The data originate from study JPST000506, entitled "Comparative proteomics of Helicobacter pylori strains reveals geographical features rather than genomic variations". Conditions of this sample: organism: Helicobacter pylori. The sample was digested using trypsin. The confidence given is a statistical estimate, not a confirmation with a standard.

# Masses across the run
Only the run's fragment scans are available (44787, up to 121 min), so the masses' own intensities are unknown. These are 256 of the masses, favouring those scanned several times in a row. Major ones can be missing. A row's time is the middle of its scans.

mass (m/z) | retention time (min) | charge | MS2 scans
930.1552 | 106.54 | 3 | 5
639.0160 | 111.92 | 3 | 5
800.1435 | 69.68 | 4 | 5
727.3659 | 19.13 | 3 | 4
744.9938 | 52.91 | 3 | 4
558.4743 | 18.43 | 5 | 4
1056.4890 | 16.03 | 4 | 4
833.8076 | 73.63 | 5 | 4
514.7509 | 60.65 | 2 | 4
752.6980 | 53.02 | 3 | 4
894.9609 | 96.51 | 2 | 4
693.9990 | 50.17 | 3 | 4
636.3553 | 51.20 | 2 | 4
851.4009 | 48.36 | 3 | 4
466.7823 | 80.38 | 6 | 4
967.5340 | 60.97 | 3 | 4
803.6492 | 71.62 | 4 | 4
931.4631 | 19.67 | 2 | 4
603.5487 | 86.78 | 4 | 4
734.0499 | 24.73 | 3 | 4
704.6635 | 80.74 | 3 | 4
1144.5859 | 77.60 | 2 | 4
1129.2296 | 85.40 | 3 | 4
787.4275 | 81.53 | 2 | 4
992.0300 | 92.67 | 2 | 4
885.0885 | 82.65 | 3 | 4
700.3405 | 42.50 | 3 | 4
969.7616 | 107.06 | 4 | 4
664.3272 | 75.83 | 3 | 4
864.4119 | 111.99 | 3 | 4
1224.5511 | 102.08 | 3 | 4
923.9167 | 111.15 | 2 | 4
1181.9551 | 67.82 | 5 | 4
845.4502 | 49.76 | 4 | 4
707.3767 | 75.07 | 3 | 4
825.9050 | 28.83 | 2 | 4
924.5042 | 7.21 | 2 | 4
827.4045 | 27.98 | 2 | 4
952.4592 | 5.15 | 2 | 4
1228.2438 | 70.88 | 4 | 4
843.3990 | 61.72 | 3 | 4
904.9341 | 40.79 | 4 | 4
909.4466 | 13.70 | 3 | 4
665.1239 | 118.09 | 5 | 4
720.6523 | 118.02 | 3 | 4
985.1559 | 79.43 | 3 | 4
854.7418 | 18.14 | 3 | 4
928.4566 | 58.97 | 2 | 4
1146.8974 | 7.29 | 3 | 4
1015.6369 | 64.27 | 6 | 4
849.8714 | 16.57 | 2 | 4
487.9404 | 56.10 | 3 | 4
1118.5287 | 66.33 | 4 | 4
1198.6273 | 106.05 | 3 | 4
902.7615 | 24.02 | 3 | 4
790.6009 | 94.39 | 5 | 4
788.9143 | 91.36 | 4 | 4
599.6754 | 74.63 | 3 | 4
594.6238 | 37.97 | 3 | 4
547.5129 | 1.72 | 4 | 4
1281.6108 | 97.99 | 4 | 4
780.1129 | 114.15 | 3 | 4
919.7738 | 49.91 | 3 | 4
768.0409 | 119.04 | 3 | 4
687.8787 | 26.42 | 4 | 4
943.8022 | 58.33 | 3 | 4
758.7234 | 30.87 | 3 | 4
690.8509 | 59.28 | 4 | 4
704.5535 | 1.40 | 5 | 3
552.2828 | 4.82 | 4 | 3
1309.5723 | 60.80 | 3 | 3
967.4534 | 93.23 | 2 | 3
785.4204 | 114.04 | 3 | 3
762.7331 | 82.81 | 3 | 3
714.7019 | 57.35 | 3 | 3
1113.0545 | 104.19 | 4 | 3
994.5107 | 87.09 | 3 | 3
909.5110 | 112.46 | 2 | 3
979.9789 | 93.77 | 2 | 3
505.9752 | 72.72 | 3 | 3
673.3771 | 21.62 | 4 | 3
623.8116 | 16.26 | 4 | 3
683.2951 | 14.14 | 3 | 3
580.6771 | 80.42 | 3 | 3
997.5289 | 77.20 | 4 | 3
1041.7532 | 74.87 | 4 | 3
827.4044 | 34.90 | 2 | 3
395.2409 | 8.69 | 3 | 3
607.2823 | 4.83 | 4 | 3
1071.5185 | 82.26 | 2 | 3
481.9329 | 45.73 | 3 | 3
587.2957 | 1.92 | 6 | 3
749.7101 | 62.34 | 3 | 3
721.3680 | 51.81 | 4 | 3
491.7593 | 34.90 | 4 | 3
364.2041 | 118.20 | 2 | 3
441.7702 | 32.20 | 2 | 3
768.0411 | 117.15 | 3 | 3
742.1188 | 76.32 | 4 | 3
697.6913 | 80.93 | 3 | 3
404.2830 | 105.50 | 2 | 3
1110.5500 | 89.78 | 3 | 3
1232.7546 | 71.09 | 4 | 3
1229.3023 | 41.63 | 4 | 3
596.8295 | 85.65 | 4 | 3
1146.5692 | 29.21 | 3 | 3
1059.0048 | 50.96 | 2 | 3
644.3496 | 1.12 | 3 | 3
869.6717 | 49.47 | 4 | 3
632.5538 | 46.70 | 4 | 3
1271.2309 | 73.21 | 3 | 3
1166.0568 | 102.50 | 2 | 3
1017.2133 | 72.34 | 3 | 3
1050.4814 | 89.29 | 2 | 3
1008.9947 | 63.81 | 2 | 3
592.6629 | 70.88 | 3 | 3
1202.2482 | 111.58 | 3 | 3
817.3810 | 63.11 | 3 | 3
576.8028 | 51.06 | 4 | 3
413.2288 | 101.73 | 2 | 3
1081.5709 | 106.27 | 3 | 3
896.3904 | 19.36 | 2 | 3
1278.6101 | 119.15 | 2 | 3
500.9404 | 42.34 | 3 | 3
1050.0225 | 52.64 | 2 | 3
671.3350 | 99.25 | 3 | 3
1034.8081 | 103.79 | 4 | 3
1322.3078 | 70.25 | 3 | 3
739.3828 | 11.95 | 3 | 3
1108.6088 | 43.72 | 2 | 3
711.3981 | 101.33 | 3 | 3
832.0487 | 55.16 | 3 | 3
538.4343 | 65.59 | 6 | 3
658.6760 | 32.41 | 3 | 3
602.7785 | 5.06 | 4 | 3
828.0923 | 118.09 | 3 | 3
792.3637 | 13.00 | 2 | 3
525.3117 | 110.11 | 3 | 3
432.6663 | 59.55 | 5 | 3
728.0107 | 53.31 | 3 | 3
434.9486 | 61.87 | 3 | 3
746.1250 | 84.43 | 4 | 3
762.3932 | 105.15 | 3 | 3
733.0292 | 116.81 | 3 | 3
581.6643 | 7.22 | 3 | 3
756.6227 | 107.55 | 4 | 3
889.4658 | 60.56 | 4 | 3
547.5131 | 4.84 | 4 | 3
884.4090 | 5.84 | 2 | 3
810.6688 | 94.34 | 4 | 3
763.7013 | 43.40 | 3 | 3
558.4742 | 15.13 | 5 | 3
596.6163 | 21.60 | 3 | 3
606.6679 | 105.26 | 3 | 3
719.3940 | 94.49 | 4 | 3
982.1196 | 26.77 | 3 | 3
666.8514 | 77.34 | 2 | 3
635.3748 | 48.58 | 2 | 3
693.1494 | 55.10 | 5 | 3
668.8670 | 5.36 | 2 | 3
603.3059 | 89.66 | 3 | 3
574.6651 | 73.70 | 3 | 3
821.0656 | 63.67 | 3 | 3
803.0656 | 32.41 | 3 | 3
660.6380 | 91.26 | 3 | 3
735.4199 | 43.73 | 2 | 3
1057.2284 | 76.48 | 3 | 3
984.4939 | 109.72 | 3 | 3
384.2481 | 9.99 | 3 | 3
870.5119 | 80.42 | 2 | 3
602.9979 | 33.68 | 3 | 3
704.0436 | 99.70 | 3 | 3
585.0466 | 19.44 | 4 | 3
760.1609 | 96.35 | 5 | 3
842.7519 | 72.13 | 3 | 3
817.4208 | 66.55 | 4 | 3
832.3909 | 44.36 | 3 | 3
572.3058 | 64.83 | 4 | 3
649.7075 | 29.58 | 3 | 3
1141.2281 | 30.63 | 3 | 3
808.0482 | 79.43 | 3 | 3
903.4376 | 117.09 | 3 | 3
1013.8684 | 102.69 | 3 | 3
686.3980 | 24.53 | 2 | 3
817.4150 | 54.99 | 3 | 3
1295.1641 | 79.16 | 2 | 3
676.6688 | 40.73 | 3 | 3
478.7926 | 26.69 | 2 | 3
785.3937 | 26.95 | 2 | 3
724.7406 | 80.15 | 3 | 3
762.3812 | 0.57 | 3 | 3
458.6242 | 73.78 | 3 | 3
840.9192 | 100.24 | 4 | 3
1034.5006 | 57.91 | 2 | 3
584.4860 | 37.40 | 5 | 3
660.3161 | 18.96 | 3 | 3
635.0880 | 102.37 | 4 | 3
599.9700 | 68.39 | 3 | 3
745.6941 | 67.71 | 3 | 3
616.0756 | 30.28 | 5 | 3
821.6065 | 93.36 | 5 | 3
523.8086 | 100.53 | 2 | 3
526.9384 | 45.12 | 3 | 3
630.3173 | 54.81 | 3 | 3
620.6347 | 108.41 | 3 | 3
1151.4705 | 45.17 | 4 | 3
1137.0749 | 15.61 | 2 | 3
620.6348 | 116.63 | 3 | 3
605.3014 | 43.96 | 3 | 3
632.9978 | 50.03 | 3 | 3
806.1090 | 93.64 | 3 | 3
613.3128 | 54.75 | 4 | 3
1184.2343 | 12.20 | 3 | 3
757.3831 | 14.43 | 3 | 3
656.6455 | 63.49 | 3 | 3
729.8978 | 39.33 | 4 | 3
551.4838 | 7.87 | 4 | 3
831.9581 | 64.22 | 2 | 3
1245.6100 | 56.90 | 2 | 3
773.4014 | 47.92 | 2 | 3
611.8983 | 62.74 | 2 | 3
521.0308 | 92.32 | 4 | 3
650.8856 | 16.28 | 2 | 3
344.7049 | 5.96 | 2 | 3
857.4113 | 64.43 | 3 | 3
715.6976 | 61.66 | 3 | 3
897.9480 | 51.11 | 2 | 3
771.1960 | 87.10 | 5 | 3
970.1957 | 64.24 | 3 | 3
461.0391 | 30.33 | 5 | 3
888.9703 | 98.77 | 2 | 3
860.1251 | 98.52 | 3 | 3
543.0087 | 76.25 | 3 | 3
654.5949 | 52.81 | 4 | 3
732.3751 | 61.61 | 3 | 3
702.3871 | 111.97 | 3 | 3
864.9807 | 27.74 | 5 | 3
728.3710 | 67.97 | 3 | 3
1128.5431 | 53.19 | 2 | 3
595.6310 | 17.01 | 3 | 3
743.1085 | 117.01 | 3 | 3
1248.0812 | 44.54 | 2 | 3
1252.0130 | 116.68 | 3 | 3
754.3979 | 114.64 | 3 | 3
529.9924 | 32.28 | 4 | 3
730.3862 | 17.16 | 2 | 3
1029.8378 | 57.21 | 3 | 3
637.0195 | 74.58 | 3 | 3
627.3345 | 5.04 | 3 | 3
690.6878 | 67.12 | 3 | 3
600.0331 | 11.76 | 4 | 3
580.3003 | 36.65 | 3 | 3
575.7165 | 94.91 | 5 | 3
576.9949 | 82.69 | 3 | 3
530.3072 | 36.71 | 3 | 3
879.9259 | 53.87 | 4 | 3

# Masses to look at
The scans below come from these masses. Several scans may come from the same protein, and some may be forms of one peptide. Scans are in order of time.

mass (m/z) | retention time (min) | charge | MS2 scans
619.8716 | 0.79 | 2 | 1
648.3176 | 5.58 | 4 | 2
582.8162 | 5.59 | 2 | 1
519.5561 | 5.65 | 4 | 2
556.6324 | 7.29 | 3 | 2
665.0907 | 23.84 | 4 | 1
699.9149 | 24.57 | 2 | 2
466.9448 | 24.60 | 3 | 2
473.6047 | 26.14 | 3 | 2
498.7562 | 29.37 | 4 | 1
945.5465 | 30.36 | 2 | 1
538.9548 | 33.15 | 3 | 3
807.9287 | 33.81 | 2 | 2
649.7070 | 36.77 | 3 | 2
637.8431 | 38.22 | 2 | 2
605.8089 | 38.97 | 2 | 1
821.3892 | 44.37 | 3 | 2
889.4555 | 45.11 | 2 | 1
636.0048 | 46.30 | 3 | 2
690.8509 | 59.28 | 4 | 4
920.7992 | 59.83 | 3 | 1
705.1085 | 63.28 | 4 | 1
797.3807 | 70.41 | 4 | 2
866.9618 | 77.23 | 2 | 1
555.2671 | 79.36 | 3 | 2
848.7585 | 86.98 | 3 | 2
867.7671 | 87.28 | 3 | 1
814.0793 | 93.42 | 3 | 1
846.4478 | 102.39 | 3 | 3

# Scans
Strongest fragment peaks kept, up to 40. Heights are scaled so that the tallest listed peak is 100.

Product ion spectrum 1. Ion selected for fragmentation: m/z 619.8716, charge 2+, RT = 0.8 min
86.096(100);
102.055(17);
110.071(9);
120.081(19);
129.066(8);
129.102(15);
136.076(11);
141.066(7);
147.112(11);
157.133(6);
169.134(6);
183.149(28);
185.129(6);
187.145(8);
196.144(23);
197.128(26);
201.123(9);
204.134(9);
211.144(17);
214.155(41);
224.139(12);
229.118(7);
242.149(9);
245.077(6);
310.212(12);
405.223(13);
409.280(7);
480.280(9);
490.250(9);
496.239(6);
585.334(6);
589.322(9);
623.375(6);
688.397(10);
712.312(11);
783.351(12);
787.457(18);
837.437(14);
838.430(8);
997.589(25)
Fragment annotation: 147.112 (y1+ +K); 490.250 (y4+ +DLD); 589.322 (y5+ +V); 688.397 (y6+ +V); 787.457 (y7+ +V); 997.589 (y9+ +PI); 242.149 (b2+ +QL); 129.102 (y1-H2O+); 224.139 (b2-H2O+); 214.155 (a2+); 183.149 (internal LP-CO); 201.123 (internal DL-CO); 211.144 (internal LP); 229.118 (internal DL); 310.212 (internal PIV); 409.280 (internal PIVV); 623.375 (internal PIVVVD); 86.096 (imm(L/I))
Interpretation: QLPIVVVDLDK
Posterior probability: 99%

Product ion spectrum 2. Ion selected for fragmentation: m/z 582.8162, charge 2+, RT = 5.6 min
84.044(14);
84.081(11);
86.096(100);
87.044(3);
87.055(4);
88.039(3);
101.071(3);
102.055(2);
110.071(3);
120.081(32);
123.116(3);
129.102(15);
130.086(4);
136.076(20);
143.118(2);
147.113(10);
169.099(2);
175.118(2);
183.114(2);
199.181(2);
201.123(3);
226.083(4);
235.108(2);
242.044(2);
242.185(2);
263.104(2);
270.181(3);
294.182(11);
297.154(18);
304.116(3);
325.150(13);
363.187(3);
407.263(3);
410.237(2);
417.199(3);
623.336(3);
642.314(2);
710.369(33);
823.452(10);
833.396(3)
Fragment annotation: 147.113 (y1+ +K); 294.182 (y2+ +F); 407.263 (y3+ +I); 623.336 (y5+ +SE); 710.369 (y6+ +S); 823.452 (y7+ +I); 129.102 (y1-H2O+); 130.086 (y1-NH3+); 226.083 (b2-NH3+); 325.150 (b3-NH3+); 101.071 (a1+); 183.114 (internal IS-H2O); 201.123 (internal IS); 304.116 (internal SSE); 417.199 (internal ISSE); 84.044 (imm(E-H2O)); 84.081 (imm(K-NH3)); 86.096 (imm(L/I)); 87.055 (imm(N)); 102.055 (imm(E)); 120.081 (imm(F))
Interpretation: QNVISSEIFK
Posterior probability: 99%

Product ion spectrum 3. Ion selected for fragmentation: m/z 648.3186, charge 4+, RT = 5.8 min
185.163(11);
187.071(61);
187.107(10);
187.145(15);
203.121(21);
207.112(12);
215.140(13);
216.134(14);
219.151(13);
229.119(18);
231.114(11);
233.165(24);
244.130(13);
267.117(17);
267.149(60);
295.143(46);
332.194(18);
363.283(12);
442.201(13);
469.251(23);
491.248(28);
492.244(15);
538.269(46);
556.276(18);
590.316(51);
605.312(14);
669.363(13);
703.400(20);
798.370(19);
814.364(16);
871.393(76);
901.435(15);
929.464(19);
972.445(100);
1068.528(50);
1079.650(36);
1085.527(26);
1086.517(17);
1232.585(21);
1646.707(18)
Fragment annotation: 332.194 (y3+ +GQK); 469.251 (y4+ +H); 814.364 (y7+ +TDE); 871.393 (y8+ +G); 972.445 (y9+ +T); 1085.527 (y10+ +L); 1232.585 (y11+ +F); 1068.528 (y19++); 556.276 (b4+); 669.363 (b5+ +L); 492.244 (b8++ +QGE); 538.269 (b4-H2O+); 187.071 (internal GE); 187.145 (internal TL-CO); 215.140 (internal TL); 229.119 (internal EV); 267.149 (internal FF-CO); 295.143 (internal FF); 1086.517 (y10+ isotope)
Interpretation: KYYTLQGEEVFFLTGTDEHGQK
Posterior probability: 99%

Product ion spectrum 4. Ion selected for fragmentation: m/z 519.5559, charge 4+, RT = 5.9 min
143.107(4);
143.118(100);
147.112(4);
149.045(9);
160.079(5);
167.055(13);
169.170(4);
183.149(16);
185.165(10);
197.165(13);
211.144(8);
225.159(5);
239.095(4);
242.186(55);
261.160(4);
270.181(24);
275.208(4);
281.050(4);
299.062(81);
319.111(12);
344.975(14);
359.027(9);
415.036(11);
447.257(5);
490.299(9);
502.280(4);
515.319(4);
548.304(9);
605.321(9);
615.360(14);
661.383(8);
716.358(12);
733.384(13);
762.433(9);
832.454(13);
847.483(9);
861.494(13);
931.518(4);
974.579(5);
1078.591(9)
Fragment annotation: 147.112 (y1+ +K); 275.208 (y2+ +K); 490.299 (y4+ +SQ); 605.321 (y5+ +D); 733.384 (y6+ +Q); 832.454 (y7+ +V); 931.518 (y8+ +V); 1078.591 (y9+ +F); 270.181 (b2+ +[Carbamidomethyl]-IV); 716.358 (y6-NH3+); 143.118 (a1+); 242.186 (a2+); 183.149 (internal LP-CO); 211.144 (internal LP); 261.160 (internal LF); 502.280 (internal PLGPH); 615.360 (internal PLGPHL)
Interpretation: [Carbamidomethyl]-IVLPLGPHLFVVQDSQKK
Posterior probability: 70%

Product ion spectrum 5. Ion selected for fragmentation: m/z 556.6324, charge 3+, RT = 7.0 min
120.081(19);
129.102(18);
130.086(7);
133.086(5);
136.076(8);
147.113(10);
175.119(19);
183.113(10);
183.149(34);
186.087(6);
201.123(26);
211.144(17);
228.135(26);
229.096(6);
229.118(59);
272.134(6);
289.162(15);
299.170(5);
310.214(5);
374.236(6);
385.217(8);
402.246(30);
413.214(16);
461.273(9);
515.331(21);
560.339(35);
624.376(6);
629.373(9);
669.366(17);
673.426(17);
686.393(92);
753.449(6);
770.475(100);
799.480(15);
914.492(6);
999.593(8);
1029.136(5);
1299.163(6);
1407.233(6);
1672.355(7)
Fragment annotation: 175.119 (y1+ +R); 289.162 (y2+ +N); 402.246 (y3+ +L); 515.331 (y4+ +L); 629.373 (y5+ +N); 686.393 (y6+ +G); 799.480 (y7+ +L); 228.135 (b2+ +IN); 299.170 (b3+ +A); 413.214 (b4+ +N); 272.134 (y2-NH3+); 385.217 (y3-NH3+); 669.366 (y6-NH3+)
Interpretation: INANLNNDLGNLLNR
Posterior probability: 99%

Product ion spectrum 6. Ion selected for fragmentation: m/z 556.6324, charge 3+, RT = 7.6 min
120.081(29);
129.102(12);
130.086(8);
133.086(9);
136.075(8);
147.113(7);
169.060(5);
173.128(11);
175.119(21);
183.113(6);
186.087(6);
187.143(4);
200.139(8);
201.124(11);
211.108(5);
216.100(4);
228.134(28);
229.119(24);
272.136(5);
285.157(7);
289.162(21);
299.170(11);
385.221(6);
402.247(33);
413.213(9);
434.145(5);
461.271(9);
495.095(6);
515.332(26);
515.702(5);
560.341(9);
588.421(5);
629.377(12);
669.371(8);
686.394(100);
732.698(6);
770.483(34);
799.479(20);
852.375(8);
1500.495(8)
The same precursor as scan 5. Recurring here: scan 5's b4+, y1+, y2+, y3+, y4+, y5+, y6+ and y7+.
Fragment annotation: 175.119 (y1+ +R); 289.162 (y2+ +N); 402.247 (y3+ +L); 515.332 (y4+ +L); 629.377 (y5+ +N); 686.394 (y6+ +G); 799.479 (y7+ +L); 228.134 (b2+ +IN); 299.170 (b3+ +A); 413.213 (b4+ +N); 272.136 (y2-NH3+); 385.221 (y3-NH3+); 669.371 (y6-NH3+); 211.108 (b2-NH3+); 200.139 (a2+); 186.087 (internal NA); 201.124 (internal DL-CO); 229.119 (internal DL); 285.157 (internal LGN)
Interpretation: INANLNNDLGNLLNR
Posterior probability: 99%

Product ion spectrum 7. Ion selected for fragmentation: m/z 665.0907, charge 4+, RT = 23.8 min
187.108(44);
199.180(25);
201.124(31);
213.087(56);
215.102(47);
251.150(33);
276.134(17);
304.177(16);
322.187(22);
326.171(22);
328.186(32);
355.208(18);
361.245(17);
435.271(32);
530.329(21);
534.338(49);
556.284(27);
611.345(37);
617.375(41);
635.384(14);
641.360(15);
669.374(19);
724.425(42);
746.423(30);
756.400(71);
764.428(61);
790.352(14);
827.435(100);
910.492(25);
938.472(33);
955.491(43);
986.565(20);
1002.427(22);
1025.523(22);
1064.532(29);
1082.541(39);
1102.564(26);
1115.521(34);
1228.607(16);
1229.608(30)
Fragment annotation: 355.208 (y3+ +HAK); 556.284 (y5+ +NS); 669.374 (y6+ +L); 756.400 (y7+ +S); 827.435 (y8+ +A); 955.491 (y9+ +Q); 1102.564 (y10+ +F); 215.102 (b2+ +VD); 328.186 (b3+ +I); 201.124 (y2-NH3+); 938.472 (y9-NH3+); 187.108 (a2+); 326.171 (internal PDL)
Interpretation: VDIIYTHVGMTPDLFQASLNSHAK
Posterior probability: 90%
Probably co-isolated: HLALVTEFGNGELSYTLK/3 at m/z 664.69, with 251.150 (b2+); 322.187 (b3+); 361.245 (y3+); 435.271 (b4+); 534.338 (b5+); 611.345 (y5+); 635.384 (b6+); 724.425 (y6+); 764.428 (b7+); 910.492 (y8+); 1228.607 (y11+)

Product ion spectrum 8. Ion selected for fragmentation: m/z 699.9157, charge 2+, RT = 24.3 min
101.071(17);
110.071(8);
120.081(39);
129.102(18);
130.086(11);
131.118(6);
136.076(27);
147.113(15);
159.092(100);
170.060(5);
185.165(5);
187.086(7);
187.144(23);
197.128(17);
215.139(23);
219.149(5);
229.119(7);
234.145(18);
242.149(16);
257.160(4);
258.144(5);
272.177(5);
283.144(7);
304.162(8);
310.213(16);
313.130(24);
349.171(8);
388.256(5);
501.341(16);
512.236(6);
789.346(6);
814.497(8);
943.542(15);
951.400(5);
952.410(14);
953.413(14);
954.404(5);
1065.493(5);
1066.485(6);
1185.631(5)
Fragment annotation: 147.113 (y1+ +K); 388.256 (y3+ +IQ); 501.341 (y4+ +L); 814.497 (y7+ +AEI); 943.542 (y8+ +E); 215.139 (b2+ +LT); 129.102 (y1-H2O+); 130.086 (y1-NH3+); 257.160 (y2-H2O+); 258.144 (y2-NH3+); 197.128 (b2-H2O+); 310.213 (b3-H2O+); 187.144 (a2+); 101.071 (imm(Q))
Interpretation: LTLQEAEILIQK
Posterior probability: 99%

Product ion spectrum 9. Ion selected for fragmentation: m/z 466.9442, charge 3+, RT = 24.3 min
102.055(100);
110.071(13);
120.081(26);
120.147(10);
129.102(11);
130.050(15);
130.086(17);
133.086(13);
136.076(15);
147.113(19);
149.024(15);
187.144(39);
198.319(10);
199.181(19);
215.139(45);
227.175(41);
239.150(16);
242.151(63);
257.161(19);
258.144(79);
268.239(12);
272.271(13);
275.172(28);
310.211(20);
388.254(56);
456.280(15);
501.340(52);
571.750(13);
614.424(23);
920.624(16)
Same neutral mass as scan 8, at another charge and at about the same time. Shared peaks include that scan's b2+, y1+, y3+ and y4+.
Fragment annotation: 147.113 (y1+ +K); 275.172 (y2+ +Q); 388.254 (y3+ +I); 501.340 (y4+ +L); 614.424 (y5+ +I); 215.139 (b2+ +LT); 456.280 (b4+ +LQ); 129.102 (y1-H2O+); 130.086 (y1-NH3+); 257.161 (y2-H2O+); 258.144 (y2-NH3+); 310.211 (b3-H2O+); 187.144 (a2+); 199.181 (internal IL-CO); 227.175 (internal IL); 242.151 (internal LQ); 102.055 (imm(E))
Interpretation: LTLQEAEILIQK
Posterior probability: 99%

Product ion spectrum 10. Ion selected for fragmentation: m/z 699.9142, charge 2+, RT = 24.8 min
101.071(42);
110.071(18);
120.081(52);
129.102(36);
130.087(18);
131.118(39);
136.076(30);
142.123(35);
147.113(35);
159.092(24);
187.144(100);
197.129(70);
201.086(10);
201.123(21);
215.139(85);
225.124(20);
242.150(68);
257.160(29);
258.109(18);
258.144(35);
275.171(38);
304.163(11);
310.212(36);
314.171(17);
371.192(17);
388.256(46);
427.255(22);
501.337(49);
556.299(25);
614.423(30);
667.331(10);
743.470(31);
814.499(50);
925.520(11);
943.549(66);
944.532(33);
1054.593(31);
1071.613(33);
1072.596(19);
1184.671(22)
The same precursor as scan 8. The peaks in common include scan 8's b2+, y1+, y3+, y4+, y7+ and y8+.
Fragment annotation: 147.113 (y1+ +K); 275.171 (y2+ +Q); 388.256 (y3+ +I); 501.337 (y4+ +L); 614.423 (y5+ +I); 743.470 (y6+ +E); 814.499 (y7+ +A); 943.549 (y8+ +E); 1071.613 (y9+ +Q); 1184.671 (y10+ +L); 215.139 (b2+ +LT); 129.102 (y1-H2O+); 130.087 (y1-NH3+); 257.160 (y2-H2O+); 258.144 (y2-NH3+); 925.520 (y8-H2O+); 1054.593 (y9-NH3+); 197.129 (b2-H2O+); 310.212 (b3-H2O+); 187.144 (a2+); 201.086 (internal EA); 242.150 (internal LQ); 258.109 (internal QE); 314.171 (internal AEI); 371.192 (internal LQE); 427.255 (internal AEIL); 101.071 (imm(Q))
Interpretation: LTLQEAEILIQK
Posterior probability: 99%

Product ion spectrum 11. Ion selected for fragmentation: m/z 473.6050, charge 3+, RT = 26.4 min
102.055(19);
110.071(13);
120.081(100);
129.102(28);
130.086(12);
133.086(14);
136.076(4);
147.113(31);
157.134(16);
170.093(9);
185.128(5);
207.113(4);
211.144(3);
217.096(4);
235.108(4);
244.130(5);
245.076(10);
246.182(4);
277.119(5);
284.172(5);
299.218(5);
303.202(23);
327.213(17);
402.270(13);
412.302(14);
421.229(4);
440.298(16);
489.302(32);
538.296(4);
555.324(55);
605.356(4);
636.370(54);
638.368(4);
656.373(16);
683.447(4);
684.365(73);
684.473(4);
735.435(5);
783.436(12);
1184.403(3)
Fragment annotation: 147.113 (y1+ +K); 246.182 (y2+ +V); 303.202 (y3+ +G); 402.270 (y4+ +V); 489.302 (y5+ +S); 636.370 (y6+ +F); 735.435 (y7+ +V); 327.213 (b3+ +RGL); 440.298 (b4+ +I); 555.324 (b5+ +D); 684.365 (b6+ +E); 783.436 (b7+ +V); 129.102 (y1-H2O+); 130.086 (y1-NH3+); 538.296 (b5-NH3+); 299.218 (a3+); 412.302 (a4+); 656.373 (a6+); 207.113 (internal FS-CO); 217.096 (internal FS-H2O); 235.108 (internal FS); 244.130 (internal SVG); 245.076 (internal DE); 102.055 (imm(E)); 120.081 (imm(F))
Interpretation: RGLIDEVFSVGVK
Posterior probability: 99%

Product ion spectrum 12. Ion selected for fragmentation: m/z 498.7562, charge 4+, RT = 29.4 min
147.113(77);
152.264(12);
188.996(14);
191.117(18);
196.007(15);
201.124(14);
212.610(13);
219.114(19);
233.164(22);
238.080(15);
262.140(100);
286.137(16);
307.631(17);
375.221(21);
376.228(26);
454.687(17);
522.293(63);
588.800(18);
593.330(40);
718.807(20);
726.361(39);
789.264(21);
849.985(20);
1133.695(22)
Fragment annotation: 147.113 (y1+ +K); 262.140 (y2+ +D); 375.221 (y3+ +I); 522.293 (y4+ +F); 593.330 (y5+ +A); 726.361 (b6+); 233.164 (a2+); 191.117 (internal AF-CO); 219.114 (internal AF)
Interpretation: LFDRGHLNSEVMAFIDK
Posterior probability: 90%

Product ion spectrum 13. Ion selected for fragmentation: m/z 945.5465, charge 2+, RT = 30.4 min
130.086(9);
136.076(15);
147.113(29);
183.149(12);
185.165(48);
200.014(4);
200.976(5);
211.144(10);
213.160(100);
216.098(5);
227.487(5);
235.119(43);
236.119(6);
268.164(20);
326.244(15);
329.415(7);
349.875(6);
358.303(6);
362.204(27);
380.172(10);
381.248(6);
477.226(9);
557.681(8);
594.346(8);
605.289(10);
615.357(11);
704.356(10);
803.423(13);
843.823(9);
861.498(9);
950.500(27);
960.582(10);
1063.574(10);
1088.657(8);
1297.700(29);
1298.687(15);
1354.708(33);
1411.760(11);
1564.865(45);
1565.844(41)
Fragment annotation: 147.113 (y1+ +K); 362.204 (y3+ +SQ); 477.226 (y4+ +D); 605.289 (y5+ +Q); 704.356 (y6+ +V); 803.423 (y7+ +V); 950.500 (y8+ +F); 1063.574 (y9+ +L); 1297.700 (y11+ +PH); 1354.708 (y12+ +G); 1564.865 (y14+ +PL); 213.160 (b2+ +IV); 326.244 (b3+ +L); 130.086 (y1-NH3+); 185.165 (a2+); 183.149 (internal LP-CO); 211.144 (internal LP); 216.098 (internal SQ); 235.119 (internal PH); 268.164 (internal PLG); 381.248 (internal LPLG); 594.346 (internal PHLFV); 615.357 (internal PLGPHL); 236.119 (internal PH isotope); 1298.687 (y11+ isotope); 1565.844 (y14+ isotope)
Interpretation: IVLPLGPHLFVVQDSQK
Posterior probability: 99%

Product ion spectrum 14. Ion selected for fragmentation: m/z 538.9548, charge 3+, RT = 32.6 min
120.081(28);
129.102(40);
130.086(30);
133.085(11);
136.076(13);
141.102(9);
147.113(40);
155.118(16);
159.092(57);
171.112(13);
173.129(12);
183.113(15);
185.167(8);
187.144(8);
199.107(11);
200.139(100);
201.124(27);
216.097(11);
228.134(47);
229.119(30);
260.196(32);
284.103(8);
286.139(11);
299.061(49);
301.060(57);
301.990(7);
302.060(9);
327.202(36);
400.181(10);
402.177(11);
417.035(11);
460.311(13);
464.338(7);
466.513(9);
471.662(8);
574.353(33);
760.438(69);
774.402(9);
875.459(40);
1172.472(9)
Fragment annotation: 147.113 (y1+ +K); 260.196 (y2+ +L); 460.311 (y4+ +TV); 574.353 (y5+ +N); 760.438 (y6+ +W); 875.459 (y7+ +D); 228.134 (b2+ +NL); 327.202 (b3+ +V); 129.102 (y1-H2O+); 130.086 (y1-NH3+); 200.139 (a2+); 173.129 (internal TV-CO); 183.113 (internal TV-H2O); 201.124 (internal TV); 216.097 (internal NT); 229.119 (internal VE); 286.139 (internal VEG); 400.181 (internal VEGN); 402.177 (internal WNT); 159.092 (imm(W))
Interpretation: NLVEGNLDWNTVLK
Posterior probability: 99%

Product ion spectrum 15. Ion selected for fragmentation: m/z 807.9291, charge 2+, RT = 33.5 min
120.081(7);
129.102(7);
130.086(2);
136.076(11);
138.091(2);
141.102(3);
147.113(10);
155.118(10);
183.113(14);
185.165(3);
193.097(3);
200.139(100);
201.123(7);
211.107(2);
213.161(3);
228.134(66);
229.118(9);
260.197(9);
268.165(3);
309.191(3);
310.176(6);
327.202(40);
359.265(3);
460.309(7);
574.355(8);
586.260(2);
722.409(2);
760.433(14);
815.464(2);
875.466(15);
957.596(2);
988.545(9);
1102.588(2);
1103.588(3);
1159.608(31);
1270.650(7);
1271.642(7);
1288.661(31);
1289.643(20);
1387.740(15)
Same neutral mass as scan 14, at another charge. The peaks in common include that scan's b2+, b3+, y1+, y2+, y4+, y5+, y6+ and y7+.
Fragment annotation: 147.113 (y1+ +K); 260.197 (y2+ +L); 359.265 (y3+ +V); 460.309 (y4+ +T); 574.355 (y5+ +N); 760.433 (y6+ +W); 875.466 (y7+ +D); 988.545 (y8+ +L); 1102.588 (y9+ +N); 1159.608 (y10+ +G); 1288.661 (y11+ +E); 228.134 (b2+ +NL); 327.202 (b3+ +V); 129.102 (y1-H2O+); 130.086 (y1-NH3+); 1270.650 (y11-H2O+); 211.107 (b2-NH3+); 309.191 (b3-H2O+); 310.176 (b3-NH3+); 200.139 (a2+); 183.113 (internal TV-H2O); 185.165 (internal LV-CO); 201.123 (internal TV); 213.161 (internal LV); 229.118 (internal VE); 1103.588 (y9+ isotope); 1271.642 (y11-H2O+ isotope); 1289.643 (y11+ isotope)
Interpretation: NLVEGNLDWNTVLK
Posterior probability: 99%

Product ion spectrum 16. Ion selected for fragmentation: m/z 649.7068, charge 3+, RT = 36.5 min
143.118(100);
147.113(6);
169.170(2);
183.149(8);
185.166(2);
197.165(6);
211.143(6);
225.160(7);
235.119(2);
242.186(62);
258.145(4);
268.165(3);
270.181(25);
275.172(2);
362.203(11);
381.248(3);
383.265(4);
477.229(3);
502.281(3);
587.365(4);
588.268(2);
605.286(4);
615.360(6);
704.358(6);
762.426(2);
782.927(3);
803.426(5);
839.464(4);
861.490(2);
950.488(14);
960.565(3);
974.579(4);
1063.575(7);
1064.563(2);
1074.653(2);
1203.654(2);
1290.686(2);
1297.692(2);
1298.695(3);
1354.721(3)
Compared with scan 13, the neutral mass is about 57.02 Da heavier. The peaks in common include scan 13's y4+, y5+, y6+, y7+, y8+, y9+, y11+ and y12+. Shifted by that mass: scan 13's b2+ to 270.181, b3+ to 383.265.
Fragment annotation: 147.113 (y1+ +K); 275.172 (y2+ +Q); 362.203 (y3+ +S); 477.229 (y4+ +D); 605.286 (y5+ +Q); 704.358 (y6+ +V); 803.426 (y7+ +V); 950.488 (y8+ +F); 1063.575 (y9+ +L); 1297.692 (y11+ +PH); 1354.721 (y12+ +G); 782.927 (y14++ +PL); 839.464 (y15++ +L); 270.181 (b2+ +[Carbamidomethyl]-IV); 383.265 (b3+ +L); 258.145 (y2-NH3+); 588.268 (y5-NH3+); 143.118 (a1+); 242.186 (a2+); 183.149 (internal LP-CO); 211.143 (internal LP); 235.119 (internal PH); 268.165 (internal PLG); 381.248 (internal LPLG); 502.281 (internal PLGPH); 615.360 (internal PLGPHL); 1064.563 (y9+ isotope)
Interpretation: [Carbamidomethyl]-IVLPLGPHLFVVQDSQK
Posterior probability: 70%

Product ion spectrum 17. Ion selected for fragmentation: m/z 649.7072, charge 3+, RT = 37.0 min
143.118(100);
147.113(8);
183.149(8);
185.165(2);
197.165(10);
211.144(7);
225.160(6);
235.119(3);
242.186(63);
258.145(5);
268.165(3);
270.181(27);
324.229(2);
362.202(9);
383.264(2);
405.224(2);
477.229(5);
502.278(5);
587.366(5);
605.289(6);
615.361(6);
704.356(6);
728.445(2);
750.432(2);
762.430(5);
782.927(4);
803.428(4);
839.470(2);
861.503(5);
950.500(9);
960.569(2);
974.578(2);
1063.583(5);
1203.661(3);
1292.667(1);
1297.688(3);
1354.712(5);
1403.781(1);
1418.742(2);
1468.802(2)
Against scan 13, the neutral mass is about 57.02 Da heavier. The peaks in common include scan 13's y4+, y5+, y6+, y7+, y8+, y9+, y11+ and y12+. Shifted by that mass: scan 13's b2+ to 270.181, b3+ to 383.264.
Fragment annotation: 147.113 (y1+ +K); 362.202 (y3+ +SQ); 477.229 (y4+ +D); 605.289 (y5+ +Q); 704.356 (y6+ +V); 803.428 (y7+ +V); 950.500 (y8+ +F); 1063.583 (y9+ +L); 1297.688 (y11+ +PH); 1354.712 (y12+ +G); 782.927 (y14++ +PL); 839.470 (y15++ +L); 270.181 (b2+ +[Carbamidomethyl]-IV); 383.264 (b3+ +L); 258.145 (y2-NH3+); 143.118 (a1+); 242.186 (a2+); 183.149 (internal LP-CO); 211.144 (internal LP); 235.119 (internal PH); 268.165 (internal PLG); 324.229 (internal LPL); 405.224 (internal LGPH); 502.278 (internal PLGPH); 615.361 (internal PLGPHL)
Interpretation: [Carbamidomethyl]-IVLPLGPHLFVVQDSQK
Posterior probability: 70%

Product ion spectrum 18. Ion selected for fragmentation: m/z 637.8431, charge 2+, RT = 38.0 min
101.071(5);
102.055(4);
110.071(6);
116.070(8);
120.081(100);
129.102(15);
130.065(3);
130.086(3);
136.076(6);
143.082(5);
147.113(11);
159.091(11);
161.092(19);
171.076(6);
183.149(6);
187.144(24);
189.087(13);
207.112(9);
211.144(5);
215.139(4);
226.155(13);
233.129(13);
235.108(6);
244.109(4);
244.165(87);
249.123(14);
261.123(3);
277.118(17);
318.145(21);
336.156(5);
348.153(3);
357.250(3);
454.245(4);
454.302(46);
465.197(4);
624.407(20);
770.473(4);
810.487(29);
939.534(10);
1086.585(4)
Fragment annotation: 147.113 (y1+ +K); 244.165 (y2+ +P); 357.250 (y3+ +L); 454.302 (y4+ +P); 624.407 (y6+ +GI); 810.487 (y7+ +W); 939.534 (y8+ +E); 189.087 (b2+ +TS); 336.156 (b3+ +F); 465.197 (b4+ +E); 129.102 (y1-H2O+); 130.086 (y1-NH3+); 226.155 (y2-H2O+); 171.076 (b2-H2O+); 318.145 (b3-H2O+); 161.092 (a2+); 183.149 (internal IP-CO); 207.112 (internal SF-CO); 211.144 (internal IP); 235.108 (internal SF); 244.109 (internal WG); 249.123 (internal FE-CO); 277.118 (internal FE); 454.245 (internal WGIP); 102.055 (imm(E)); 120.081 (imm(F)); 159.091 (imm(W))
Interpretation: TSFEWGIPLPK
Posterior probability: 99%

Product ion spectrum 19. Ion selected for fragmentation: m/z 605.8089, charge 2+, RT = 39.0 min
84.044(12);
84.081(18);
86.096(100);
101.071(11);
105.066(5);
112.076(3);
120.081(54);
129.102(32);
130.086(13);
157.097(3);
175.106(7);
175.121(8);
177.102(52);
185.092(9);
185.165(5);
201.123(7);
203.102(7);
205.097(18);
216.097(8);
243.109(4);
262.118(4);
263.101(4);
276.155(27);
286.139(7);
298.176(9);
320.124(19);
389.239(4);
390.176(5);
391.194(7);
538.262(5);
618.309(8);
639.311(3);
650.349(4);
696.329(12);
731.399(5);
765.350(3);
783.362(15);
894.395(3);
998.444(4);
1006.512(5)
Fragment annotation: 276.155 (y2+ +KE); 389.239 (y3+ +I); 650.349 (y5+ +NF); 1006.512 (y8+ +DLQ); 205.097 (b2+ +GF); 320.124 (b3+ +D); 177.102 (a2+); 243.109 (internal QN); 262.118 (internal NF); 263.101 (internal FD); 390.176 (internal QNF); 84.044 (imm(E-H2O)); 84.081 (imm(K-NH3)); 86.096 (imm(L/I)); 101.071 (imm(Q)); 120.081 (imm(F))
Interpretation: GFDLQNFIKE
Posterior probability: 99%

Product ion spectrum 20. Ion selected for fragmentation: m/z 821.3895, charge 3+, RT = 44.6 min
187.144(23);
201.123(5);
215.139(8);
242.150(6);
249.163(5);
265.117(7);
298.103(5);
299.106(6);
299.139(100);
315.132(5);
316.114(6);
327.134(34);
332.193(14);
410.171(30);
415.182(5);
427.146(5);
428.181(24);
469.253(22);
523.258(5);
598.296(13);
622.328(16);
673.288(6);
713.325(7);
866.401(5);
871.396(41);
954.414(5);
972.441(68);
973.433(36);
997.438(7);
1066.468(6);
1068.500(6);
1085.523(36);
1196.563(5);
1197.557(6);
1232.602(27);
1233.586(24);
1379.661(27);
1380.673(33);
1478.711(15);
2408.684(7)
Compared with scan 3, this peptide measures about 128.10 Da lighter. Recurring here: scan 3's y3+, y4+, y8+, y9+, y10+ and y11+. Moved by the same mass: that scan's b4+ to 428.181 (b3+ here).
Fragment annotation: 332.193 (y3+ +GQK); 469.253 (y4+ +H); 598.296 (y5+ +E); 713.325 (y6+ +D); 871.396 (y8+ +GT); 972.441 (y9+ +T); 1085.523 (y10+ +L); 1232.602 (y11+ +F); 1379.661 (y12+ +F); 1478.711 (y13+ +V); 1068.500 (y19++); 327.134 (b2+ +YY); 428.181 (b3+ +T); 954.414 (y9-H2O+); 410.171 (b3-H2O+); 523.258 (b4-H2O+); 1066.468 (b9-NH3+); 299.139 (a2+); 187.144 (internal TL-CO); 215.139 (internal TL); 242.150 (internal LQ); 265.117 (internal YT); 298.103 (internal GEE-H2O); 315.132 (internal QGE); 316.114 (internal GEE); 415.182 (internal GEEV); 973.433 (y9+ isotope); 1233.586 (y11+ isotope); 1380.673 (y12+ isotope)
Interpretation: YYTLQGEEVFFLTGTDEHGQK
Posterior probability: 99%

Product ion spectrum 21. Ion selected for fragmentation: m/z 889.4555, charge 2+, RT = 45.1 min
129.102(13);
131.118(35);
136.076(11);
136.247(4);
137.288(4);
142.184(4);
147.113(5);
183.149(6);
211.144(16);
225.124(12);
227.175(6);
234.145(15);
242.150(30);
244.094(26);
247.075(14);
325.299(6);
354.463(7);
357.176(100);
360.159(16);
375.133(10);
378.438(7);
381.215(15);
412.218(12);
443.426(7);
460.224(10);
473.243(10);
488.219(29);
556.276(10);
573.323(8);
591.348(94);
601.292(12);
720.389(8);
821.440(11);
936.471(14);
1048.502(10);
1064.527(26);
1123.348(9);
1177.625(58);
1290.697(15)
Fragment annotation: 147.113 (y1+ +K); 234.145 (y2+ +S); 381.215 (y3+ +F); 591.348 (y5+ +PL); 720.389 (y6+ +E); 821.440 (y7+ +T); 936.471 (y8+ +D); 1064.527 (y9+ +Q); 1177.625 (y10+ +L); 1290.697 (y11+ +I); 242.150 (b2+ +LQ); 357.176 (b3+ +D); 488.219 (b4+ +M); 601.292 (b5+ +I); 129.102 (y1-H2O+); 460.224 (y8-NH3++); 225.124 (b2-NH3+); 183.149 (internal PL-CO); 211.144 (internal PL); 227.175 (internal IL); 244.094 (internal QD); 247.075 (internal DM); 360.159 (internal DMI); 375.133 (internal QDM); 473.243 (internal DMIL)
Interpretation: LQDMILQDTEPLFSK
Posterior probability: 99%

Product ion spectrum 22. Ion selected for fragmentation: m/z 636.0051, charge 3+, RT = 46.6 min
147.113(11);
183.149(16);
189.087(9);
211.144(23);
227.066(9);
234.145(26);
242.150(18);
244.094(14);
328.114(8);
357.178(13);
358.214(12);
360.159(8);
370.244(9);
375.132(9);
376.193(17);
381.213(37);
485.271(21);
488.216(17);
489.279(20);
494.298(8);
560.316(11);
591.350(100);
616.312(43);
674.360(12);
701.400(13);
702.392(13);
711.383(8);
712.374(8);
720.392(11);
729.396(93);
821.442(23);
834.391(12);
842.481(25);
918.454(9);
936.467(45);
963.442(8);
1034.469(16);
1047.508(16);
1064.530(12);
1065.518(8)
Against scan 21, this peptide measures about 128.10 Da heavier. Recurring here: that scan's y1+, y2+, y3+, y5+, y6+, y7+, y8+ and y9+. Shifted by that mass: that scan's b2+ to 370.244 (b3+ here), b3+ to 485.271 (b4+ here), b4+ to 616.312 (b5+ here), b5+ to 729.396 (b6+ here).
Fragment annotation: 147.113 (y1+ +K); 234.145 (y2+ +S); 381.213 (y3+ +F); 494.298 (y4+ +L); 591.350 (y5+ +P); 720.392 (y6+ +E); 821.442 (y7+ +T); 936.467 (y8+ +D); 1064.530 (y9+ +Q); 370.244 (b3+ +KLQ); 485.271 (b4+ +D); 616.312 (b5+ +M); 729.396 (b6+ +I); 842.481 (b7+ +L); 918.454 (y8-H2O+); 1047.508 (y9-NH3+); 712.374 (b6-NH3+); 701.400 (a6+); 183.149 (internal PL-CO); 211.144 (internal PL); 242.150 (internal LQ); 244.094 (internal QD); 357.178 (internal LQD); 358.214 (internal MIL); 360.159 (internal DMI); 375.132 (internal QDM); 488.216 (internal LQDM); 1065.518 (y9+ isotope)
Interpretation: KLQDMILQDTEPLFSK
Posterior probability: 99%
Probably co-isolated: STLADC[Carbamidomethyl]LIAEC[Carbamidomethyl]NAISNR/3 at m/z 636.64, with 189.087 (b2+); 376.193 (y3+); 489.279 (y4+); 560.316 (y5+); 674.360 (y6+); 834.391 (y7+); 963.442 (y8+); 1034.469 (y9+)

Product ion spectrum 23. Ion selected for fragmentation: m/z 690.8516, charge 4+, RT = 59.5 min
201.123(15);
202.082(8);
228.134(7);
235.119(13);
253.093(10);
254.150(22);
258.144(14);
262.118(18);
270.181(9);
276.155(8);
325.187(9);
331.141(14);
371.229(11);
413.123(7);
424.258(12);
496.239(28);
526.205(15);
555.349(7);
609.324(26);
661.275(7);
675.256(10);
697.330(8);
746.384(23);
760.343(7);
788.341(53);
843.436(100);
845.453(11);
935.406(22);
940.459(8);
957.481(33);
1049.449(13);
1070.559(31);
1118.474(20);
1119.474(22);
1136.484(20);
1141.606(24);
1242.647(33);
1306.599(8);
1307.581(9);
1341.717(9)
Fragment annotation: 276.155 (y2+ +EK); 496.239 (y4+ +GY); 609.324 (y5+ +I); 746.384 (y6+ +H); 843.436 (y7+ +P); 957.481 (y8+ +N); 1070.559 (y9+ +L); 1141.606 (y10+ +A); 1242.647 (y11+ +T); 1341.717 (y12+ +V); 526.205 (b4+); 788.341 (b6+ +YV); 935.406 (b7+ +F); 1049.449 (b8+ +N); 1136.484 (b9+ +S); 1306.599 (b11+ +IG); 258.144 (y2-H2O+); 940.459 (y8-NH3+); 1118.474 (b9-H2O+); 760.343 (a6+); 201.123 (internal SI); 202.082 (internal NS); 228.134 (internal LN); 235.119 (internal PH); 253.093 (internal HD); 262.118 (internal FN); 270.181 (internal GIV); 325.187 (internal LNP); 371.229 (internal SIGI); 413.123 (internal C[Carbamidomethyl]HD); 697.330 (internal PHIGYE); 1119.474 (b9-H2O+ isotope); 1307.581 (b11+ isotope)
Interpretation: IC[Carbamidomethyl]HDYVFNSIGIVTALNPHIGYEK
Posterior probability: 99%

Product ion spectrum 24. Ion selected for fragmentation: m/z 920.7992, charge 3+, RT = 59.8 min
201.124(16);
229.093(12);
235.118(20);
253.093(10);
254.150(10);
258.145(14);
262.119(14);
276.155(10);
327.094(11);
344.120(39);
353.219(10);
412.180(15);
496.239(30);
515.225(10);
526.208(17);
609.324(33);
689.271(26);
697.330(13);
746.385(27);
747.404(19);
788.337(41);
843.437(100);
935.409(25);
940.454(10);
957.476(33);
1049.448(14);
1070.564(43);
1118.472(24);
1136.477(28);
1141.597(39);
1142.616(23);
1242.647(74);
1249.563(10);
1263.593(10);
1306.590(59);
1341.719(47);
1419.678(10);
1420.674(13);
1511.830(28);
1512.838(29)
Same neutral mass as scan 23, at another charge and at about the same time. The peaks in common include scan 23's y5+, y6+, y7+, y8+, y9+, y10+, y11+ and y12+.
Fragment annotation: 276.155 (y2+ +EK); 496.239 (y4+ +GY); 609.324 (y5+ +I); 746.385 (y6+ +H); 843.437 (y7+ +P); 957.476 (y8+ +N); 1070.564 (y9+ +L); 1141.597 (y10+ +A); 1242.647 (y11+ +T); 1341.719 (y12+ +V); 1511.830 (y14+ +GI); 526.208 (b4+); 689.271 (b5+ +Y); 788.337 (b6+ +V); 935.409 (b7+ +F); 1049.448 (b8+ +N); 1136.477 (b9+ +S); 1249.563 (b10+ +I); 1306.590 (b11+ +G); 1419.678 (b12+ +I); 258.145 (y2-H2O+); 940.454 (y8-NH3+); 747.404 (y14-H2O++); 1118.472 (b9-H2O+); 201.124 (internal SI); 235.118 (internal PH); 253.093 (internal HD); 262.119 (internal FN); 515.225 (internal HDYV); 697.330 (internal PHIGYE); 1142.616 (y10+ isotope); 1420.674 (b12+ isotope); 1512.838 (y14+ isotope)
Interpretation: IC[Carbamidomethyl]HDYVFNSIGIVTALNPHIGYEK
Posterior probability: 99%

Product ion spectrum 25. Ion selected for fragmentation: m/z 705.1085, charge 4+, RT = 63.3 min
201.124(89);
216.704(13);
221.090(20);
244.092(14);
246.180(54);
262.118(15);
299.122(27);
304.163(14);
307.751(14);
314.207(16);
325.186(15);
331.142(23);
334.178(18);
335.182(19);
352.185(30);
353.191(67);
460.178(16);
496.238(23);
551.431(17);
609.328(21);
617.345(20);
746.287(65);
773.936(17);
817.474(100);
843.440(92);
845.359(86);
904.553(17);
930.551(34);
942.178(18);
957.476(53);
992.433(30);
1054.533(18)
Fragment annotation: 496.238 (y4+); 609.328 (y5+ +I); 843.440 (y7+ +PH); 957.476 (y8+ +N); 331.142 (b2+ +[Carbamidomethyl]-IC[Carbamidomethyl]); 746.287 (b5+ +HDY); 845.359 (b6+ +V); 992.433 (b7+ +F); 314.207 (internal IVT); 325.186 (internal LNP); 334.178 (internal IGY)
Interpretation: [Carbamidomethyl]-IC[Carbamidomethyl]HDYVFNSIGIVTALNPHIGYEK
Posterior probability: 30%
Other candidates: IC[Carbamidomethyl]H[Carbamidomethyl]DYVFNSIGIVTALNPHIGYEK 5%

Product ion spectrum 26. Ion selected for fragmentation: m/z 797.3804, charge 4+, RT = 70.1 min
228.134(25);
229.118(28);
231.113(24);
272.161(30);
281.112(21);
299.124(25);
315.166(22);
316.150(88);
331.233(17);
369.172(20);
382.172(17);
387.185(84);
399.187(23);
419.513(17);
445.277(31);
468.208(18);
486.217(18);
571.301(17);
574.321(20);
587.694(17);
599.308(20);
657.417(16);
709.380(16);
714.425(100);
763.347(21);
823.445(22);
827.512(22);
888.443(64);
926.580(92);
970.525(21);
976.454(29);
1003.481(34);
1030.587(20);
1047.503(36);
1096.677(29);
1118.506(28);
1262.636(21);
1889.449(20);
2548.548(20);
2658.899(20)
Fragment annotation: 331.233 (y3+ +LAK); 445.277 (y4+ +N); 574.321 (y5+ +E); 888.443 (y7+ +QW); 1003.481 (y8+ +D); 1118.506 (y9+ +D); 272.161 (b3+ +ALS); 387.185 (b4+ +D); 369.172 (b4-H2O+); 315.166 (internal SIN); 316.150 (internal LSD)
Interpretation: ALSDLTSINMHDLESGRLDDDQWENLAK
Posterior probability: 90%

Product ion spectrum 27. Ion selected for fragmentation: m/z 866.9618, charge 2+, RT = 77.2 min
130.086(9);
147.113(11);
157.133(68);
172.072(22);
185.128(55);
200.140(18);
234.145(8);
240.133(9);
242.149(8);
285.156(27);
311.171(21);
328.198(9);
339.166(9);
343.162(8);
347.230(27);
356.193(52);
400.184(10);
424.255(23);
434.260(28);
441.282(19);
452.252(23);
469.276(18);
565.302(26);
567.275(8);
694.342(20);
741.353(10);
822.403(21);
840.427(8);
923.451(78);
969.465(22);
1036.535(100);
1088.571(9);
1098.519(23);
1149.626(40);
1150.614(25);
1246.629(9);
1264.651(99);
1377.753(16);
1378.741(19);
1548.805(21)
Fragment annotation: 147.113 (y1+ +K); 347.230 (y3+ +SL); 434.260 (y4+ +S); 565.302 (y5+ +M); 694.342 (y6+ +E); 822.403 (y7+ +Q); 923.451 (y8+ +T); 1036.535 (y9+ +L); 1149.626 (y10+ +I); 1264.651 (y11+ +D); 1548.805 (y14+ +GNI); 185.128 (b2+ +AL); 242.149 (b3+ +G); 356.193 (b4+ +N); 469.276 (b5+ +I); 130.086 (y1-NH3+); 1246.629 (y11-H2O+); 339.166 (b4-NH3+); 452.252 (b5-NH3+); 567.275 (b6-NH3+); 1150.614 (b11-H2O+); 157.133 (a2+); 328.198 (a4+); 441.282 (a5+); 172.072 (internal GN); 285.156 (internal LGN); 343.162 (internal NID); 400.184 (internal GNID)
Interpretation: ALGNIDILTQEMSSLK
Posterior probability: 99%

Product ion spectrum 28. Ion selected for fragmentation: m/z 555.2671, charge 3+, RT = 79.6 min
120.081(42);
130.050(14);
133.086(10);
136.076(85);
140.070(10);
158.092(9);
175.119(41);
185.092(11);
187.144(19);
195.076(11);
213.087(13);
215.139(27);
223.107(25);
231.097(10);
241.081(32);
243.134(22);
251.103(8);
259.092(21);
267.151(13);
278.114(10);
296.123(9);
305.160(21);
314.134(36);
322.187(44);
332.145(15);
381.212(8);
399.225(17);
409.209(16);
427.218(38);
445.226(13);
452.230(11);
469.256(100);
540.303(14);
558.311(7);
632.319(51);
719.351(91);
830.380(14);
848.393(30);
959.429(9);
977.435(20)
Fragment annotation: 175.119 (y1+ +R); 322.187 (y2+ +F); 469.256 (y3+ +F); 632.319 (y4+ +Y); 719.351 (y5+ +S); 848.393 (y6+ +E); 977.435 (y7+ +E); 231.097 (b2+ +ET); 332.145 (b3+ +T); 445.226 (b4+ +L); 558.311 (b5+ +L); 158.092 (y1-NH3+); 305.160 (y2-NH3+); 452.230 (y3-NH3+); 830.380 (y6-H2O+); 959.429 (y7-H2O+); 213.087 (b2-H2O+); 314.134 (b3-H2O+); 427.218 (b4-H2O+); 540.303 (b5-H2O+); 187.144 (internal TL-CO); 215.139 (internal TL); 223.107 (internal SY-CO); 241.081 (internal EE-H2O); 243.134 (internal LE); 251.103 (internal SY); 259.092 (internal EE); 120.081 (imm(F)); 136.076 (imm(Y))
Interpretation: ETTLLEEESYFFR
Posterior probability: 99%

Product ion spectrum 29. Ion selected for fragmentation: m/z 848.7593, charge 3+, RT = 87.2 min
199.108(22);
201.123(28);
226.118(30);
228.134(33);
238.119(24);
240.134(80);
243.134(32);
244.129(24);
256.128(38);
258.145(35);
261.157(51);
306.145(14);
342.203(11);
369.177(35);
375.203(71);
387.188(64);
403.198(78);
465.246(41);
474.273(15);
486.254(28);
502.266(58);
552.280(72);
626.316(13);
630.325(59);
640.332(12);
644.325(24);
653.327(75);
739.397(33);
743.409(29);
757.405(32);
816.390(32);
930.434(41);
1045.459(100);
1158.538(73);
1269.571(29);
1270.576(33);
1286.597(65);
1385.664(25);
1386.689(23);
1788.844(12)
Fragment annotation: 261.157 (y2+ +NK); 465.246 (y4+ +GF); 552.280 (y5+ +S); 653.327 (y6+ +T); 816.390 (y7+ +Y); 930.434 (y8+ +N); 1045.459 (y9+ +D); 1158.538 (y10+ +L); 1286.597 (y11+ +Q); 1385.664 (y12+ +V); 258.145 (b3+ +GSL); 387.188 (b4+ +E); 486.254 (b5+ +V); 644.325 (b7+ +TG); 757.405 (b8+ +I); 244.129 (y2-NH3+); 1269.571 (y11-NH3+); 240.134 (b3-H2O+); 369.177 (b4-H2O+); 626.316 (b7-H2O+); 739.397 (b8-H2O+); 199.108 (internal PT); 201.123 (internal SL); 228.134 (internal VQ); 238.119 (internal PTG-H2O); 243.134 (internal LE); 256.128 (internal PTG); 306.145 (internal TGF); 342.203 (internal LEV); 375.203 (internal FVQ); 403.198 (internal PTGF); 502.266 (internal PTGFV); 630.325 (internal PTGFVQ); 1270.576 (y11-NH3+ isotope); 1386.689 (y12+ isotope)
Interpretation: GSLEVTGIPTGFVQLDNYTSGFNK
Posterior probability: 99%

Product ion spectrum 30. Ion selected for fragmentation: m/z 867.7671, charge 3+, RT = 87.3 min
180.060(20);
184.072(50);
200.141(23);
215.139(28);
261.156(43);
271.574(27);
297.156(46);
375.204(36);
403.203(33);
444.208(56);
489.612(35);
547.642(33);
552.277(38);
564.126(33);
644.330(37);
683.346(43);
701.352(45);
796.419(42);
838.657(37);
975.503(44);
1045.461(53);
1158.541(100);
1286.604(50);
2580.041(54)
Fragment annotation: 261.156 (y2+ +NK); 552.277 (y5+ +SGF); 1045.461 (y9+); 1158.541 (y10+ +L); 1286.604 (y11+ +Q); 444.208 (b4+); 644.330 (b6+ +VT); 701.352 (b7+ +G); 184.072 (b2-H2O+); 297.156 (b3-H2O+); 683.346 (b7-H2O+); 796.419 (b8-H2O+); 375.204 (internal FVQ); 403.203 (internal PTGF)
Interpretation: [Carbamidomethyl]-GSLEVTGIPTGFVQLDNYTSGFNK
Posterior probability: 40%

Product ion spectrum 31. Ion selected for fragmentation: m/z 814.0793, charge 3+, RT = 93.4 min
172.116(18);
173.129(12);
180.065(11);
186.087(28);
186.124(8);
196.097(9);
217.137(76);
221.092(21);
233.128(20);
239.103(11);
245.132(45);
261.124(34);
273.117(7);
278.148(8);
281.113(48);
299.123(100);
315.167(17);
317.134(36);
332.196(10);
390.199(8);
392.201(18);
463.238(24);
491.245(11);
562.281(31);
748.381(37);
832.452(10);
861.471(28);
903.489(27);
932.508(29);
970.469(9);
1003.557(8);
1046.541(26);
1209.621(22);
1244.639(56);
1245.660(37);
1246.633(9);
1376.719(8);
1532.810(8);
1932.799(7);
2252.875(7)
Fragment annotation: 390.199 (y3+ +NEK); 491.245 (y4+ +T); 562.281 (y5+ +A); 748.381 (y7+ +SV); 861.471 (y8+ +L); 932.508 (y9+ +A); 1046.541 (y10+ +N); 1209.621 (y11+ +Y); 186.087 (b2+ +NA); 1532.810 (y14-NH3+)
Interpretation: NATSLSADGALNLYNALSVATNEK via the M+3 peak
Posterior probability: 70%
Other candidates: NATSLSADGALN[Deamidated]LYNALSVATNEK via the M+2 peak 20%

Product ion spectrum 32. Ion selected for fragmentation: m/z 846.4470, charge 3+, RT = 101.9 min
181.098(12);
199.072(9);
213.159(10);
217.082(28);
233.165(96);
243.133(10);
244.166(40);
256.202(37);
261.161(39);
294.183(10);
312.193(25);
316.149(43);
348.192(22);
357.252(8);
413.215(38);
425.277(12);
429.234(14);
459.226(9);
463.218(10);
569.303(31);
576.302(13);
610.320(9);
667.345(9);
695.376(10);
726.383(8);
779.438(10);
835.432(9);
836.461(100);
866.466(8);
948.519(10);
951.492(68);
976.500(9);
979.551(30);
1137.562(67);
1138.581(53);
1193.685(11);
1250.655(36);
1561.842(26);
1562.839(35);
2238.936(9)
Fragment annotation: no assignments
Interpretation: no peptide assigned

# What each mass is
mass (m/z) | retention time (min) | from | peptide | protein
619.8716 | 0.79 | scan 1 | QLPIVVVDLDK | ABC transporter (A0ABD4B6S5)
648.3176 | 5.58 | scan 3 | KYYTLQGEEVFFLTGTDEHGQK | metG
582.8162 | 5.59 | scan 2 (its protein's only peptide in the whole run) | QNVISSEIFK | cagT (rests on one peptide)
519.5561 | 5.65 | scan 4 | [Carbamidomethyl]-IVLPLGPHLFVVQDSQKK (uncertain) | acxC, if the peptide is right
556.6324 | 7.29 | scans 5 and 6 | INANLNNDLGNLLNR | metG
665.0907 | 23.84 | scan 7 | VDIIYTHVGMTPDLFQASLNSHAK | a variant or close relative of Probable L-asparaginase (A0A7K1P0Q2)
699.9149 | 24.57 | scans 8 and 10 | LTLQEAEILIQK | Uncharacterized protein (A0A083YG95)
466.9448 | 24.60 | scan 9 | LTLQEAEILIQK | Uncharacterized protein (A0A083YG95)
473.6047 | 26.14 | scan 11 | RGLIDEVFSVGVK | fliI
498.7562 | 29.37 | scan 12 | LFDRGHLNSEVMAFIDK | phosphoglycolate phosphatase (A0A2A6XV06)
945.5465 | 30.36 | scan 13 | IVLPLGPHLFVVQDSQK | acxC
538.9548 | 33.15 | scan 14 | NLVEGNLDWNTVLK | acxC
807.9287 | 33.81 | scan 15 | NLVEGNLDWNTVLK | acxC
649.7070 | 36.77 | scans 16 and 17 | [Carbamidomethyl]-IVLPLGPHLFVVQDSQK (uncertain) | acxC, if the peptide is right
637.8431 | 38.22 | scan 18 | TSFEWGIPLPK | metG
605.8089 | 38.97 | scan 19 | GFDLQNFIKE | phosphoglycolate phosphatase (A0A2A6XV06)
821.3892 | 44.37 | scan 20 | YYTLQGEEVFFLTGTDEHGQK | metG
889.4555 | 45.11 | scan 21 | LQDMILQDTEPLFSK | metG
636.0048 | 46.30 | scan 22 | KLQDMILQDTEPLFSK | metG
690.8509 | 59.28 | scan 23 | IC[Carbamidomethyl]HDYVFNSIGIVTALNPHIGYEK | aspA
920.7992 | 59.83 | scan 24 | IC[Carbamidomethyl]HDYVFNSIGIVTALNPHIGYEK | aspA
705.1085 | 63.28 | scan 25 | [Carbamidomethyl]-IC[Carbamidomethyl]HDYVFNSIGIVTALNPHIGYEK (only a guess) | aspA, if the peptide is right
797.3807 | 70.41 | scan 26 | ALSDLTSINMHDLESGRLDDDQWENLAK | dnaB
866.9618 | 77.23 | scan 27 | ALGNIDILTQEMSSLK | Uncharacterized protein (A0A083YG95)
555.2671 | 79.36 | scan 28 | ETTLLEEESYFFR | metG
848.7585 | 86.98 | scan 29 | GSLEVTGIPTGFVQLDNYTSGFNK | dnaB
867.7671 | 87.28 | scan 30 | [Carbamidomethyl]-GSLEVTGIPTGFVQLDNYTSGFNK (only a guess) | dnaB, if the peptide is right
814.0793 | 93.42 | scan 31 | NATSLSADGALNLYNALSVATNEK via the M+3 peak (uncertain) | Probable L-asparaginase (A0A7K1P0Q2)
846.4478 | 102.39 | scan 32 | no label | -

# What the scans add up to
- Scans 3, 5, 6, 18, 20, 21, 22 and 28: 7 peptides of Methionine--tRNA ligase (metG, P56127). These scans cover residues 33-54, 153-165, 209-219, 349-363 and 493-508 of its 650 residues.
- Scans 7 and 31: 2 peptides of Probable L-asparaginase (F7218_05365, A0A7K1P0Q2) or of its close relatives.
- Scans 8, 9, 10 and 27: 2 peptides of Uncharacterized protein (C2R92_04120, A0A083YG95). These scans cover residues 41-52 and 60-75 of its 110 residues.
- Scans 12 and 19: 2 peptides of phosphoglycolate phosphatase (BB406_02700, A0A2A6XV06). These scans cover residues 91-107 and 213-222 of its 222 residues.
- Scans 13, 14 and 15: 2 peptides of Acetone carboxylase gamma subunit (acxC, A0AAD1G3V5). These scans cover residues 11-24 and 52-68 of its 166 residues. Scans 4, 16 and 17 may belong here too.
- Scans 26 and 29: 2 peptides of Replicative DNA helicase DnaB (dnaB, O25916). These scans cover residues 172-195 and 243-270 of its 488 residues. Scan 30 may belong here too.